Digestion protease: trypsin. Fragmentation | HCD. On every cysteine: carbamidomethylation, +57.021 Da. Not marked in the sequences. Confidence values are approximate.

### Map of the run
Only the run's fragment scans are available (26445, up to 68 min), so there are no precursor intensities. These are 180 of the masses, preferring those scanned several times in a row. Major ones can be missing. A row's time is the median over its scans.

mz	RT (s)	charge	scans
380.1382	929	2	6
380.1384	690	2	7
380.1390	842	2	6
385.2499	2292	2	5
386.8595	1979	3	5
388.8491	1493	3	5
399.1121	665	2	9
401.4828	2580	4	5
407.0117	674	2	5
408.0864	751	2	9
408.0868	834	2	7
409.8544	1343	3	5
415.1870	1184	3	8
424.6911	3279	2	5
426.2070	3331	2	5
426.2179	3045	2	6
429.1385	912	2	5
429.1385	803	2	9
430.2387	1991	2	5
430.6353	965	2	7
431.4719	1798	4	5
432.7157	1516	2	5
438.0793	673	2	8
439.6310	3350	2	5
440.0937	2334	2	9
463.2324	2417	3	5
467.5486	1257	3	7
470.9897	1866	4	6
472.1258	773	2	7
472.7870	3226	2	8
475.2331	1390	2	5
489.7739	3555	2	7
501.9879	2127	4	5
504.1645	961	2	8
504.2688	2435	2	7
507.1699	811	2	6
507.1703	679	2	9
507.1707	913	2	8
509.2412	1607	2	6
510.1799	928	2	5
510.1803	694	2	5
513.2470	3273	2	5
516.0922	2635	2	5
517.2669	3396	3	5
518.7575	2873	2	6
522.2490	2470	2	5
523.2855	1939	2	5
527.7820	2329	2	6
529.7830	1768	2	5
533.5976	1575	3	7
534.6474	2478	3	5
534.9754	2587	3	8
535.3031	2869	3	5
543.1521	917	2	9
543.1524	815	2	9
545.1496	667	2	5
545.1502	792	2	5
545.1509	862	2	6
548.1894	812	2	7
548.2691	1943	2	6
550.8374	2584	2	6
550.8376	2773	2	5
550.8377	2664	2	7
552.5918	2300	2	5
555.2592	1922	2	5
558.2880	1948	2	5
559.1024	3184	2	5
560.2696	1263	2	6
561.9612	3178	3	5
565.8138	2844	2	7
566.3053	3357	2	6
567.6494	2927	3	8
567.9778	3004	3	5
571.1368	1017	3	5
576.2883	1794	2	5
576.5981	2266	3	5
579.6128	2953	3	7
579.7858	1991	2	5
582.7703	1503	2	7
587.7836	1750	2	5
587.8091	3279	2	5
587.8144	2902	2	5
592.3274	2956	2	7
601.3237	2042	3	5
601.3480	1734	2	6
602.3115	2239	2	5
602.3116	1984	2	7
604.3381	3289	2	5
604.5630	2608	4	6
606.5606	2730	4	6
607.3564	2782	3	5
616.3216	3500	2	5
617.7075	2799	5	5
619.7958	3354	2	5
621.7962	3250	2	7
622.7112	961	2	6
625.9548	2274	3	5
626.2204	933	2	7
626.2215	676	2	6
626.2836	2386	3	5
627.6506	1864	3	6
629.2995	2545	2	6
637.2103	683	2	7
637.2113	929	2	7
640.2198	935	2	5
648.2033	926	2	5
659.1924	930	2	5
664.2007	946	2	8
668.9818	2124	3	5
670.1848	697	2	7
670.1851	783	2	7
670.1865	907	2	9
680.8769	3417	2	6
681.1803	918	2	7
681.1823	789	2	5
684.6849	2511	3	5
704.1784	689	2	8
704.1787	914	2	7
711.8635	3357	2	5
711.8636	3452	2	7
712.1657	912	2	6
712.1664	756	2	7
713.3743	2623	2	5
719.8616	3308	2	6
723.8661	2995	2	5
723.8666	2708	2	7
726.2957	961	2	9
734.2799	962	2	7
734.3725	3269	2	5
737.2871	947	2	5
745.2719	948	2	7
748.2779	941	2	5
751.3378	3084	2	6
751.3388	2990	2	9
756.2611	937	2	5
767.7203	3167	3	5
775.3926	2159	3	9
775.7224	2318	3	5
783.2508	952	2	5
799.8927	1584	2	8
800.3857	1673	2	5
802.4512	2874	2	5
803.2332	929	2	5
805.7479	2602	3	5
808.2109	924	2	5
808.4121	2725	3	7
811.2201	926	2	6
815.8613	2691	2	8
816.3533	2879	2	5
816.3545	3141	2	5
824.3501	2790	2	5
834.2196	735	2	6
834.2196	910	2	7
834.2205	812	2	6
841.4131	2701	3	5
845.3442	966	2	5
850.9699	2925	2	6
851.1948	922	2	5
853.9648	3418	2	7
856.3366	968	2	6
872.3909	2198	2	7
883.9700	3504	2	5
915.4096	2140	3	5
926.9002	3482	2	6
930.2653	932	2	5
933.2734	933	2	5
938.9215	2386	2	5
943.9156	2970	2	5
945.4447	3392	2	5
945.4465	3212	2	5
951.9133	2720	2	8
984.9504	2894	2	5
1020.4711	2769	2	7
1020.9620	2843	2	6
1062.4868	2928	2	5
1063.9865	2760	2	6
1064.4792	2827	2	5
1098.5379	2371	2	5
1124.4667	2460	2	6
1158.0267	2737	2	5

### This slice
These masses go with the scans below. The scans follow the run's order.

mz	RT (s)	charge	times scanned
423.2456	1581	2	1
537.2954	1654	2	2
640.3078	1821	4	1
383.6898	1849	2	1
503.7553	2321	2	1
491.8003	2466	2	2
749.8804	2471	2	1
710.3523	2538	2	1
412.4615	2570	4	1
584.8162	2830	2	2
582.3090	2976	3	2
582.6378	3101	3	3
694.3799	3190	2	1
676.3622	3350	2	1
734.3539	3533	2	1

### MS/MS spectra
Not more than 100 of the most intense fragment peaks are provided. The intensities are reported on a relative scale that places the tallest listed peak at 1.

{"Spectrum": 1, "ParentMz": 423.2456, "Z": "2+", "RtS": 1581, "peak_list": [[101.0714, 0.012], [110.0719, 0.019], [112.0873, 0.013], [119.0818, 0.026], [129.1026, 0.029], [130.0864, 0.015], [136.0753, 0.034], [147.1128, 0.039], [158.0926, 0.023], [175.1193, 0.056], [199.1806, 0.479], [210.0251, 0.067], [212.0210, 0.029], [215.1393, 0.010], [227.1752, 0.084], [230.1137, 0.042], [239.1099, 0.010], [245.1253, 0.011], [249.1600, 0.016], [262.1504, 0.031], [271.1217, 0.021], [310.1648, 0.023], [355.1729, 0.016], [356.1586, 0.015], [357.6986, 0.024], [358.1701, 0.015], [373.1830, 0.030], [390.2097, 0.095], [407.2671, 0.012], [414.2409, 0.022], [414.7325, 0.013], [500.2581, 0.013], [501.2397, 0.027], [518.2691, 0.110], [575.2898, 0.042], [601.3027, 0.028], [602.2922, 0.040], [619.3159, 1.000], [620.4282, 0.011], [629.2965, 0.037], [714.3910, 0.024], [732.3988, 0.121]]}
Ion assignments:
y5	619.3159
a2	199.1806
y6	732.3988
y4	518.2691
y3	390.2097
b2	227.1752
y1	175.1193
int TQ	230.1137
y5-NH3	602.2922
y2	262.1504
y3-NH3	373.1830
y5-H2O	601.3027
y4-NH3	501.2397
y6-H2O	714.3910
y6-H2O++	357.6986
y5++	310.1648
y1-NH3	158.0926
precursor-H2O++	414.2409
int TQQ	358.1701
precursor-NH3++	414.7325
imm R-NH3	112.0873
y4-H2O	500.2581
imm Q	101.0714
y2-NH3	245.1253
int IT	215.1393
Peptide candidates:
  LITQQSR 0.99

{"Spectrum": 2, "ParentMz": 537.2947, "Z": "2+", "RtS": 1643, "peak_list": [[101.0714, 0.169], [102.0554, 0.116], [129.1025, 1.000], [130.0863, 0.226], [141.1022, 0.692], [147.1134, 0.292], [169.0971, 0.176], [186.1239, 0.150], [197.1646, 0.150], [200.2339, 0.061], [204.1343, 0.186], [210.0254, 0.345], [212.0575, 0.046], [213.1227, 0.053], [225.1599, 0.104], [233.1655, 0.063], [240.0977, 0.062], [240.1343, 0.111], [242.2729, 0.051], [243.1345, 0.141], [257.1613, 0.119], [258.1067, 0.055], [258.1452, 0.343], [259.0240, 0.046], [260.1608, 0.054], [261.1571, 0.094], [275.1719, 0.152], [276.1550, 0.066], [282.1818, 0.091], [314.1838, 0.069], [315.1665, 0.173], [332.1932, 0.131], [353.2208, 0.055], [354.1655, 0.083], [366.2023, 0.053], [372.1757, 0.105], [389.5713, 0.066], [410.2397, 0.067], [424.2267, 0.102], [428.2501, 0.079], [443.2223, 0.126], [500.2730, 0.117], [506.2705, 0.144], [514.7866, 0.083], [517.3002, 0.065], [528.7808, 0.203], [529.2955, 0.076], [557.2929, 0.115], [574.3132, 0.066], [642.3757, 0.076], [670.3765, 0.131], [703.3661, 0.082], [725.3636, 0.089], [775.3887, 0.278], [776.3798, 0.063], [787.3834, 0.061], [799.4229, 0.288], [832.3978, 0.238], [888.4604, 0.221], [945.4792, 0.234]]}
Ion assignments:
y1-H2O	129.1025
y2-NH3	258.1452
y1	147.1134
b7	799.4229
y6	775.3887
y7	832.3978
y8	945.4792
y1-NH3	130.0863
precursor-NH3++	528.7808
y5-NH3++	315.1665
imm Q	101.0714
y2	275.1719
y2-H2O	257.1613
y4-NH3	500.2730
imm E	102.0554
b5	557.2929
int EEI	372.1757
b2-NH3	225.1599
b3-NH3	282.1818
int EEI-H2O	354.1655
b4	428.2501
a5	529.2955
b4-H2O	410.2397
y4	517.3002
Peptide candidates:
  KIGEEEIQK 0.95

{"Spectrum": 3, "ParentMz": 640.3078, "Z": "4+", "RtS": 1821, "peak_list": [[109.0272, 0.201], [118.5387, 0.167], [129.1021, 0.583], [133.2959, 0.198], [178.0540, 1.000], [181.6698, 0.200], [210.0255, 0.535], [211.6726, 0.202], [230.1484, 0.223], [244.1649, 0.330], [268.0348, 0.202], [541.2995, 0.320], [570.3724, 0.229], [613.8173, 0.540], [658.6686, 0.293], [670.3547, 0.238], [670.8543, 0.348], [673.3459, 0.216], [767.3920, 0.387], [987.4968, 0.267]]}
Ion assignments:
y1-H2O	129.1021
y11++	613.8173
y7	767.3920
y12++ 13C	670.8543
y2	244.1649
y5	541.2995
y12++	670.3547
a2	230.1484
Peptide candidates:
  EKEETSN(deam)EDRLTETKPEPEAPK 0.60

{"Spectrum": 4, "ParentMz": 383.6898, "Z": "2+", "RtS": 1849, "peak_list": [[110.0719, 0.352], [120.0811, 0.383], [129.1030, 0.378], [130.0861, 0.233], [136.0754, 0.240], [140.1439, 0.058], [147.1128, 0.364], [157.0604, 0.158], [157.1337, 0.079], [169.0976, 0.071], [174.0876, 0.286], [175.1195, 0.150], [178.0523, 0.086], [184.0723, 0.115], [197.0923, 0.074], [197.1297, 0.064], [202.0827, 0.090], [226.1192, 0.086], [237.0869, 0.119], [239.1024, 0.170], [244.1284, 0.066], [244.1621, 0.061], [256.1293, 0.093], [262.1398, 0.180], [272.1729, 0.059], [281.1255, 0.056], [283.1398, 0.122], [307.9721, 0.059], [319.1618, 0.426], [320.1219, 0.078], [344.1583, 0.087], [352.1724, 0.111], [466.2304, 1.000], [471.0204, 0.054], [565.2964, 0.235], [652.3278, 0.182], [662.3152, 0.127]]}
Ion assignments:
y4	466.2304
y3	319.1618
imm F	120.0811
y1-H2O	129.1030
y1	147.1128
a2	174.0876
y5	565.2964
y1-NH3	130.0861
y6	652.3278
y2	262.1398
b3-H2O	283.1398
b2-H2O	184.0723
b2	202.0827
int FGD	320.1219
y2-H2O	244.1284
Peptide candidates:
  NSVFGDK 0.99

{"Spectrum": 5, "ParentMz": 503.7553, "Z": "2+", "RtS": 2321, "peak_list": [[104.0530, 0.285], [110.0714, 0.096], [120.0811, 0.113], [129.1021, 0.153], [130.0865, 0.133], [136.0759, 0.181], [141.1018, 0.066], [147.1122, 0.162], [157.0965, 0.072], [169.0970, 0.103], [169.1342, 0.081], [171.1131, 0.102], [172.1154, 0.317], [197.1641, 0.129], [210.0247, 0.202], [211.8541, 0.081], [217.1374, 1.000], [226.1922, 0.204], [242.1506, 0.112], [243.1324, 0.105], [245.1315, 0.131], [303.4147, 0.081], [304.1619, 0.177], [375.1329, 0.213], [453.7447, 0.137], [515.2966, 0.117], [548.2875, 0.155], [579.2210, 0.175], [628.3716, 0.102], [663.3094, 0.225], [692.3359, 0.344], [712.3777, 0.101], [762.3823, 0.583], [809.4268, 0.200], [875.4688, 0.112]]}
Ion assignments:
a2	217.1374
y6	762.3823
imm M	104.0530
y5	663.3094
int VDC	375.1329
y1	147.1122
y4	548.2875
y1-H2O	129.1021
y1-NH3	130.0865
b2	245.1315
int LQ	242.1506
y7	875.4688
Peptide candidates:
  MIVDCLQK 0.99

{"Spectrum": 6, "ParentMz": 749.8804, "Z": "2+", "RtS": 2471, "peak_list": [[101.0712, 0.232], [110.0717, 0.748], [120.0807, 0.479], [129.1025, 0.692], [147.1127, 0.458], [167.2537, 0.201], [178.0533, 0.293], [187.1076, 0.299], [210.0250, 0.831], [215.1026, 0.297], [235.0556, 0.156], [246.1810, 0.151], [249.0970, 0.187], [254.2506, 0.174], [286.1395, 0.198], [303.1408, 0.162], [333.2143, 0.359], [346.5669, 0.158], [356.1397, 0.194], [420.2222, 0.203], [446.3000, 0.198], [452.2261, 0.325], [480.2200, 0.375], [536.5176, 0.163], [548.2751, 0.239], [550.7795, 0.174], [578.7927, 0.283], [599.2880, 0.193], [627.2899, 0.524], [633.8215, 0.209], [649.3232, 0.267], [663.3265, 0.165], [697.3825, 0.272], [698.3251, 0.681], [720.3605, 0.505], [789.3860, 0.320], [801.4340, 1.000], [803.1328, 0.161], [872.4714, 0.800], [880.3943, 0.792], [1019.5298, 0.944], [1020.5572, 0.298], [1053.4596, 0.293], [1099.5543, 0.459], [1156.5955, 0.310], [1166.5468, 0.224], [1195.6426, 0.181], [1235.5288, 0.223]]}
Ion assignments:
y7	801.4340
y8	872.4714
imm H	110.0717
y1-H2O	129.1025
b6	698.3251
b5	627.2899
imm F	120.0807
y1	147.1127
b4	480.2200
y3	333.2143
a4	452.2261
y10	1156.5955
a2	187.1076
b2	215.1026
b9	1053.4596
imm Q	101.0712
b10	1166.5468
y11-H2O++	633.8215
y4	446.3000
y2	246.1810
Peptide candidates:
  DVQHFAPEEISVK 0.99

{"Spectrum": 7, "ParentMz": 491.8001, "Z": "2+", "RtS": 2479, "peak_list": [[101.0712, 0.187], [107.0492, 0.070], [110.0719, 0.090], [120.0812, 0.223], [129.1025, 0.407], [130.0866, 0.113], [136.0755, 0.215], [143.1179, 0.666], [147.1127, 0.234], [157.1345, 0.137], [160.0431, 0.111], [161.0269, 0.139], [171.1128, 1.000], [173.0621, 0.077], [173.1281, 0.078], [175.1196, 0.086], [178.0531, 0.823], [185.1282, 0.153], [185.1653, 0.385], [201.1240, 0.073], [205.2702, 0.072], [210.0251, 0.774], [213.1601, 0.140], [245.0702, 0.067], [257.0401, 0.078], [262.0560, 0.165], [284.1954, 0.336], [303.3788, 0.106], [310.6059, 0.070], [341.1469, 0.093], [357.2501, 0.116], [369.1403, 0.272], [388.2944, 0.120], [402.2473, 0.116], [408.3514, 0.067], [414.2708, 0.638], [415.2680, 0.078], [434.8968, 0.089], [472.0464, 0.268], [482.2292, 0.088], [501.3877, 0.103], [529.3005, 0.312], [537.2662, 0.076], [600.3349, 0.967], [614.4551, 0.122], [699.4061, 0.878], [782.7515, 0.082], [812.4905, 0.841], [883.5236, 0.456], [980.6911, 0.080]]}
Ion assignments:
b2	171.1128
y6	600.3349
y7	699.4061
y8	812.4905
a2	143.1179
y4	414.2708
y9	883.5236
y1-H2O	129.1025
int LV-CO	185.1653
b3	284.1954
y5	529.3005
y1	147.1127
int AL	185.1282
int LV	213.1601
int AL-CO	157.1345
y3	357.2501
y1-NH3	130.0866
int ADGP	341.1469
Peptide candidates:
  VALVADGPLK 0.99

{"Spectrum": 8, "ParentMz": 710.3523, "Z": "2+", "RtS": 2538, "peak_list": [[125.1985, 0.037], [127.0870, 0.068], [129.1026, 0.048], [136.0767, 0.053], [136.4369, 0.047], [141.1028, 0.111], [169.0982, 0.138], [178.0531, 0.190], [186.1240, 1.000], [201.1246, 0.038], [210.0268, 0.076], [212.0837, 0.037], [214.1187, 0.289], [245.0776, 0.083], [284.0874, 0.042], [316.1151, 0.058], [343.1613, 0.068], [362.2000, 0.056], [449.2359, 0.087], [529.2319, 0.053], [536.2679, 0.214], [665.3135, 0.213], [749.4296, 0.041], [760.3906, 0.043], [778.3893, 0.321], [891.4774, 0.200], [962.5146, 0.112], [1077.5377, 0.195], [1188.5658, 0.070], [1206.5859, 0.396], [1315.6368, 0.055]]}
Ion assignments:
a2	186.1240
y11	1206.5859
y7	778.3893
b2	214.1187
y5	536.2679
y6	665.3135
y8	891.4774
y10	1077.5377
y9	962.5146
y4	449.2359
int ED	245.0776
y11-H2O	1188.5658
b3	343.1613
int EDA	316.1151
y3	362.2000
y1-H2O	129.1026
y7-H2O	760.3906
Peptide candidates:
  NVEDALLESSSQK 0.99

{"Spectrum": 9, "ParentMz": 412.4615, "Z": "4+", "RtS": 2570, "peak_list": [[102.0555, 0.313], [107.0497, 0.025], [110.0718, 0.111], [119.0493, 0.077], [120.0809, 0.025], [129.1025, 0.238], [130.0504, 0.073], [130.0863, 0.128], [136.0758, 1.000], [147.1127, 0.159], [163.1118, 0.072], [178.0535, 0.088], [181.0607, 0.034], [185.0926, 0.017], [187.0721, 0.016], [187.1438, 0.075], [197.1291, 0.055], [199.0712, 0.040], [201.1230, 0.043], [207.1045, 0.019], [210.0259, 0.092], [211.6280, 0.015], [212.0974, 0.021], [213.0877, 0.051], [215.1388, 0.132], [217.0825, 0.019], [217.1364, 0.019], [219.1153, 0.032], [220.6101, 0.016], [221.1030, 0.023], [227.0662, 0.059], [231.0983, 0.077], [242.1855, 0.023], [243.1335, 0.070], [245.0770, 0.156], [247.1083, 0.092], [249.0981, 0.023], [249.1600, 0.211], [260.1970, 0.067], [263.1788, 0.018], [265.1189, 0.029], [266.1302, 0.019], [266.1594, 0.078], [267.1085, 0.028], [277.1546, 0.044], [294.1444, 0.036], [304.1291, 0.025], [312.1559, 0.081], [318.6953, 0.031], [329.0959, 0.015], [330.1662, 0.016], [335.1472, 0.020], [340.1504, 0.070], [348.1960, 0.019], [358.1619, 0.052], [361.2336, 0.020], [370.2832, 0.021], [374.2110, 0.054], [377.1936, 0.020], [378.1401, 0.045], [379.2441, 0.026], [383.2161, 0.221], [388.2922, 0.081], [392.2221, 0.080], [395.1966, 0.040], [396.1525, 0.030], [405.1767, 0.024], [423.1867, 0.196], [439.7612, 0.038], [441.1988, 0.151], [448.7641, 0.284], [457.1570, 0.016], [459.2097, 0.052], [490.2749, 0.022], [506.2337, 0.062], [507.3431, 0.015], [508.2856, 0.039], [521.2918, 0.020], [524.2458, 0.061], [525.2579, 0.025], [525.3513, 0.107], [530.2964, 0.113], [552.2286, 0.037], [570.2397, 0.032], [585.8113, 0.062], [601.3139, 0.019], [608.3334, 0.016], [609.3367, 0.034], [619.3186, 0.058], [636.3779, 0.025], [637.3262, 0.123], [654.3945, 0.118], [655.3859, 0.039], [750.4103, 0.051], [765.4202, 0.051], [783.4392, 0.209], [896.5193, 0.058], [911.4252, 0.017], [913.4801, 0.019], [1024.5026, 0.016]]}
Ion assignments:
imm Y	136.0758
a1	102.0555
y7++	448.7641
y1-H2O	129.1025
y6-H2O++	383.2161
int YL-CO	249.1600
y6	783.4392
y1	147.1127
b2	245.0770
b4-H2O	441.1988
int LT	215.1388
y1-NH3	130.0863
y5	654.3945
y8++	530.2964
imm H	110.0718
y4	525.3513
y3	388.2922
y6++	392.2221
int HK	266.1594
int TE	231.0983
int LT-CO	187.1438
b3-H2O	340.1504
int LE	243.1335
y2	260.1970
y9-H2O++	585.8113
int EEHK	524.2458
b2-H2O	227.0662
y7	896.5193
int LT-H2O	197.1291
b3	358.1619
b4	459.2097
y6-H2O	765.4202
int TE-H2O	213.0877
int EEH-H2O	378.1401
int YL	277.1546
int EHKI	508.2856
y7-H2O++	439.7612
b5-H2O	570.2397
y5-H2O++	318.6953
int EEH	396.1525
int EH	267.1085
int HKI	379.2441
y5-H2O	636.3779
y2-H2O	242.1855
int EH-H2O	249.0981
y3-H2O	370.2832
y8-H2O++	521.2918
a2	217.0825
y4++	263.1788
a3	330.1662
y4-H2O	507.3431
Peptide candidates:
  EDLTEYLEEHKIK 0.99

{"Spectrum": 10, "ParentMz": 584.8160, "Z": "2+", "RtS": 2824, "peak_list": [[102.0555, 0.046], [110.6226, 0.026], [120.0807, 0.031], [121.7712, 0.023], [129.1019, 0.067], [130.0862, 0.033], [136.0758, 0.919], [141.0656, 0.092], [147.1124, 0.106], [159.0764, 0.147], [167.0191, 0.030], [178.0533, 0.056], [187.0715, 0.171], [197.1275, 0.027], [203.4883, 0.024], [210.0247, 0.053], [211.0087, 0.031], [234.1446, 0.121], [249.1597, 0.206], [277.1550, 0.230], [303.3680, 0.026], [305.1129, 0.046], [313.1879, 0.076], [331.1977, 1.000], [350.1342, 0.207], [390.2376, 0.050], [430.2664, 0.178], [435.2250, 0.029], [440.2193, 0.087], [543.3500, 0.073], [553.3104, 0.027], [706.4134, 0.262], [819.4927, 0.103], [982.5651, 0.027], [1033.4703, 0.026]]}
Ion assignments:
y3	331.1977
imm Y	136.0758
y6	706.4134
int YL	277.1550
b3	350.1342
int YL-CO	249.1597
y4	430.2664
b2	187.0715
a2	159.0764
y2	234.1446
y1	147.1124
y7	819.4927
int YLY	440.2193
y3-H2O	313.1879
y5	543.3500
y1-H2O	129.1019
int LYL	390.2376
imm E	102.0555
y1-NH3	130.0862
y8	982.5651
int VP	197.1275
Peptide candidates:
  GEYLYLVPSK 0.99

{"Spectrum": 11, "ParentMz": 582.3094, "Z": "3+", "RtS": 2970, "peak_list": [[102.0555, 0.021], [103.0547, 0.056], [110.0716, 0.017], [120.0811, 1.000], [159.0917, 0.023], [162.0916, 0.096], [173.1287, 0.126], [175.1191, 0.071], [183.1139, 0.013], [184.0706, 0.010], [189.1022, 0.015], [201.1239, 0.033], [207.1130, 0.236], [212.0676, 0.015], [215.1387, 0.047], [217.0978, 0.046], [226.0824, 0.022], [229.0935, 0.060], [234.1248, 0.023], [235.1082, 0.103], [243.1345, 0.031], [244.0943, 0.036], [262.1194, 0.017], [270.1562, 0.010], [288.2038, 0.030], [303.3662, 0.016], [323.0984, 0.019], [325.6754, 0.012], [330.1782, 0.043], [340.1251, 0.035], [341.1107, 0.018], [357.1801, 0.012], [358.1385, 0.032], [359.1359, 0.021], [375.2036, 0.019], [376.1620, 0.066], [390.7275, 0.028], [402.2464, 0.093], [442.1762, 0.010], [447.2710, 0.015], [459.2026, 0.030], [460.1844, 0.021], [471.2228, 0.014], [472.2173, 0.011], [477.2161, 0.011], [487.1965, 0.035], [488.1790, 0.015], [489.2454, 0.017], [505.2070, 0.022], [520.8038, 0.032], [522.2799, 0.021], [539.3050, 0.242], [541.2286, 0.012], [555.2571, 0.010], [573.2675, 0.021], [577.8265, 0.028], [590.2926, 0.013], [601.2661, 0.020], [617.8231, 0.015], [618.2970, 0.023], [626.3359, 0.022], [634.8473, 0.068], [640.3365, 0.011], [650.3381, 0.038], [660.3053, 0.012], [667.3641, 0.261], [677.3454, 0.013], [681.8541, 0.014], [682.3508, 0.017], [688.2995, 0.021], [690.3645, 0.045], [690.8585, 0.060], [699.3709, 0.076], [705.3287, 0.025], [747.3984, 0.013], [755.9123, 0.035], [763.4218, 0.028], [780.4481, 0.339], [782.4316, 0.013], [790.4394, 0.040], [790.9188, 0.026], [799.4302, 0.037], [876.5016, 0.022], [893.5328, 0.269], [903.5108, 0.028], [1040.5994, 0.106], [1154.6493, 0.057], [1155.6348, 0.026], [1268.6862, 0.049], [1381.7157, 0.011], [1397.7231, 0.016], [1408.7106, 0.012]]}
Ion assignments:
imm F	120.0811
y6	780.4481
y7	893.5328
y5	667.3641
y4	539.3050
a2	207.1130
int SL-CO	173.1287
y8	1040.5994
b2	235.1082
y3	402.2464
y11++	699.3709
y1	175.1191
y10++	634.8473
int NNF	376.1620
y11-NH3++	690.8585
int NN	229.0935
y9	1154.6493
y10	1268.6862
int LE-CO	215.1387
b2-H2O	217.0978
y11-H2O++	690.3645
b3-H2O	330.1782
y5-NH3	650.3381
y13++	799.4302
int EN	244.0943
int ENN-H2O	340.1251
y12++	755.9123
int SL	201.1239
int ENN	358.1385
y8++	520.8038
int LE	243.1345
y2	288.2038
y6++	390.7275
y9++	577.8265
y6-NH3	763.4218
y13-NH3++	790.9188
int NF-CO	234.1248
int EN-H2O	226.0824
y7-NH3	876.5016
int ENNF	505.2070
y10-NH3++	626.3359
y4-NH3	522.2799
b5-H2O	573.2675
imm E	102.0555
b6-NH3	688.2995
int NFL	375.2036
imm H	110.0716
int NF	262.1194
int NNFL	489.2454
y11	1397.7231
y7++	447.2710
int LENN	471.2228
y12-NH3++	747.3984
int SL-H2O	183.1139
int LEN	357.1801
y5-NH3++	325.6754
y4++	270.1562
Peptide candidates:
  FSLENNFLLQHNIR 0.99

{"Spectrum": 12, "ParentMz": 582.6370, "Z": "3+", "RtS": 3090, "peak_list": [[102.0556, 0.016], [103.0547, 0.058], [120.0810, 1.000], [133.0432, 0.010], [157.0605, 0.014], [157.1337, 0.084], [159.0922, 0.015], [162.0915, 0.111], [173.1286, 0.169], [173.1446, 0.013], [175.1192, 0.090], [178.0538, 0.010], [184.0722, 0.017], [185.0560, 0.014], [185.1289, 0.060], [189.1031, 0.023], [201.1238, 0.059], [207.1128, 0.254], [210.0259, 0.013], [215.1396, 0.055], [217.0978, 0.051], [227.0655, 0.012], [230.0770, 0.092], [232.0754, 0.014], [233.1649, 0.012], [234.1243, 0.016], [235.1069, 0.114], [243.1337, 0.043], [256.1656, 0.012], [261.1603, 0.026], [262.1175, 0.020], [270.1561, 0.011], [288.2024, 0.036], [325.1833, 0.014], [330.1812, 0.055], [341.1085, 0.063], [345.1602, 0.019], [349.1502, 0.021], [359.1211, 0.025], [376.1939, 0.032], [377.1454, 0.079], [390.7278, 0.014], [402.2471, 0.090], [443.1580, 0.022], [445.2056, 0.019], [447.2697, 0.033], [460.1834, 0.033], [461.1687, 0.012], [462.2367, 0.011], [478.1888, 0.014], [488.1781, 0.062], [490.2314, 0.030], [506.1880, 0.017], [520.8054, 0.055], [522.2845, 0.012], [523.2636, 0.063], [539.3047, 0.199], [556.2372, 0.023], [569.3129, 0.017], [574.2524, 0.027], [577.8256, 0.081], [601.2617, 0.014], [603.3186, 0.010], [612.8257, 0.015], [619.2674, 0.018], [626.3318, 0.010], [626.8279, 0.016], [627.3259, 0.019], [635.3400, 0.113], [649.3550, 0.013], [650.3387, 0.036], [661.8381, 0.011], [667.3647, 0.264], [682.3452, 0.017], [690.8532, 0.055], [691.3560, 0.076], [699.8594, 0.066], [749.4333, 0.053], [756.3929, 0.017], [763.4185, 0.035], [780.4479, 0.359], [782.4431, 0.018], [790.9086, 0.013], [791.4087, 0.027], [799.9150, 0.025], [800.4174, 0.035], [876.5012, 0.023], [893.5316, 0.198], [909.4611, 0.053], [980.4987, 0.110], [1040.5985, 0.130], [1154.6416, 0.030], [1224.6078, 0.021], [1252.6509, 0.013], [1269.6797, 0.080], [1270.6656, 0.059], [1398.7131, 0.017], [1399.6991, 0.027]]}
Against scan 11, the neutral mass is about 0.98 Da heavier. Recurring here: scan 11's y6, y6++, y7, y7++, y8, y8++, y9 and y9++. Moved by the same mass, divided by the ion's charge: scan 11's y10 to 1269.6797, y10++ to 635.3400, y11 to 1398.7131, y11++ to 699.8594, y13++ to 799.9150.
Ion assignments:
imm F	120.0810
y6	780.4479
y5	667.3647
a2	207.1128
y4	539.3047
y7	893.5316
int SL-CO	173.1286
y8	1040.5985
b2	235.1069
y10++	635.3400
int N(deam)N	230.0770
y1	175.1192
y3	402.2471
y9++	577.8256
y10	1269.6797
int N(deam)NF	377.1454
y11-H2O++ 13C	691.3560
y11++	699.8594
int EN(deam)N-H2O	341.1085
int SL	201.1238
y8++	520.8054
b3-H2O	330.1812
y11-H2O++	690.8532
int LE-CO	215.1396
b2-H2O	217.0978
int LE	243.1337
y2	288.2024
y5-NH3	650.3387
y13++ 13C	800.4174
y6-NH3	763.4185
y7++	447.2697
y9	1154.6416
int N(deam)NFL	490.2314
y13-NH3++	791.4087
b5-H2O	574.2524
int FL	261.1603
y13++	799.9150
int EN(deam)N	359.1211
y7-NH3	876.5012
int NF	262.1175
y10-NH3++ 13C	627.3259
y9-NH3++	569.3129
y11	1398.7131
int EN(deam)NF	506.1880
imm E	102.0556
int NF-CO	234.1243
y10-NH3++	626.8279
y6++	390.7278
y10-NH3	1252.6509
y13-H2O++	790.9086
int FL-CO	233.1649
y4++	270.1561
Peptide candidates:
  FSLEN(deam)NFLLQHNIR 0.98

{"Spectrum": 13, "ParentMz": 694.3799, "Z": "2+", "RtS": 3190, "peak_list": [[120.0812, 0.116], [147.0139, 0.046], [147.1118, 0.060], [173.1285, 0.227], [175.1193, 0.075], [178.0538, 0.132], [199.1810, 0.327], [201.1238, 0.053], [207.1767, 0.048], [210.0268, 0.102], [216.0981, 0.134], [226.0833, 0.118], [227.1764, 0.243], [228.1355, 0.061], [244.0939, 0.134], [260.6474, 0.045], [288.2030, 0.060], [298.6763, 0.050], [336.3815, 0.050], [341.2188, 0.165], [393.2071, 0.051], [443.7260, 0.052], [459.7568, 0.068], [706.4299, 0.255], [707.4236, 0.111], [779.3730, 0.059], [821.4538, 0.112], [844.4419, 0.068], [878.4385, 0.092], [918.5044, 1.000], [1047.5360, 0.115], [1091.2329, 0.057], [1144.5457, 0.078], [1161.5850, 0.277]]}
Ion assignments:
y8	918.5044
a2	199.1810
y10	1161.5850
y6	706.4299
b2	227.1764
b3	341.2188
int NE	244.0939
int NE-CO	216.0981
int NE-H2O	226.0833
imm F	120.0812
y7	821.4538
y1	175.1193
y8++	459.7568
int LN	228.1355
y2	288.2030
Peptide candidates:
  LLNEPDGTFLLR 0.99

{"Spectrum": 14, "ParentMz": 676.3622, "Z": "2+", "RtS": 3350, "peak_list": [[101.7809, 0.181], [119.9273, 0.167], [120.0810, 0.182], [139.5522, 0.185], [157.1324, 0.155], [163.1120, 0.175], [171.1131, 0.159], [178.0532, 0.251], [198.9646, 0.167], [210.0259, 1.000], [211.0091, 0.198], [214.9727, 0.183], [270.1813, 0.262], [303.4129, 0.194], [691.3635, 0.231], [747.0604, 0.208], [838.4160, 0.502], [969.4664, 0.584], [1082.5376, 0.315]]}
Ion assignments:
y8	969.4664
y7	838.4160
y9	1082.5376
b3	270.1813
y6	691.3635
imm F	120.0810
b2	171.1131
Peptide candidates:
  IGVIMFQSFGPR 0.90

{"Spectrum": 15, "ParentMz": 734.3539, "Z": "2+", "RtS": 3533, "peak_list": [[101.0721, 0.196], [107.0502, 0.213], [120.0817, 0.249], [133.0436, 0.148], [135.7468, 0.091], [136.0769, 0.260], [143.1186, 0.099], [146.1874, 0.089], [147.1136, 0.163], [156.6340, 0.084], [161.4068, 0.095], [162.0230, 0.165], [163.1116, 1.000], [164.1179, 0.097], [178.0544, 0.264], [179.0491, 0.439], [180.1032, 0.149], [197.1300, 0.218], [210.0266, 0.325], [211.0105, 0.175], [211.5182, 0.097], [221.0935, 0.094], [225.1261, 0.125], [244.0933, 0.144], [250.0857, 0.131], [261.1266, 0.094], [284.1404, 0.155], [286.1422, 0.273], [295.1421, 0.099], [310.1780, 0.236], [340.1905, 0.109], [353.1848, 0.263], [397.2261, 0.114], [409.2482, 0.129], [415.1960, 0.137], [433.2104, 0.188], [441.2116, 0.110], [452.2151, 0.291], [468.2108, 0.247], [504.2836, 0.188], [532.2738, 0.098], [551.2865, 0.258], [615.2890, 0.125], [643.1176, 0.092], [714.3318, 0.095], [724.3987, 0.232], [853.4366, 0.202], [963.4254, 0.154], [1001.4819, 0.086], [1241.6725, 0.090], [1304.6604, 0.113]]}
Ion assignments:
b3	353.1848
imm Y	136.0769
imm F	120.0817
b4	468.2108
y2	310.1780
y6	724.3987
a2	197.1300
y7	853.4366
imm Q	101.0721
y1	147.1136
y3	409.2482
b5	615.2890
b2	225.1261
Peptide candidates:
  (pyro)-QLQDFETDVVYK 0.99

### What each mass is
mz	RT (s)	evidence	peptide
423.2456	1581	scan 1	LITQQSR
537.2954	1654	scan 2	KIGEEEIQK
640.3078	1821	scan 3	EKEETSN(deam)EDRLTETKPEPEAPK (uncertain)
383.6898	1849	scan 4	NSVFGDK
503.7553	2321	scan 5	MIVDCLQK
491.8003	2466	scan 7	VALVADGPLK
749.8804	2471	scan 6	DVQHFAPEEISVK
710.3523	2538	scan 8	NVEDALLESSSQK
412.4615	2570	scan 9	EDLTEYLEEHKIK
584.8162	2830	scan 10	GEYLYLVPSK
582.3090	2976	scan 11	FSLENNFLLQHNIR
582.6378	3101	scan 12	FSLEN(deam)NFLLQHNIR
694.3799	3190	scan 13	LLNEPDGTFLLR
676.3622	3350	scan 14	IGVIMFQSFGPR
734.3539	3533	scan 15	(pyro)-QLQDFETDVVYK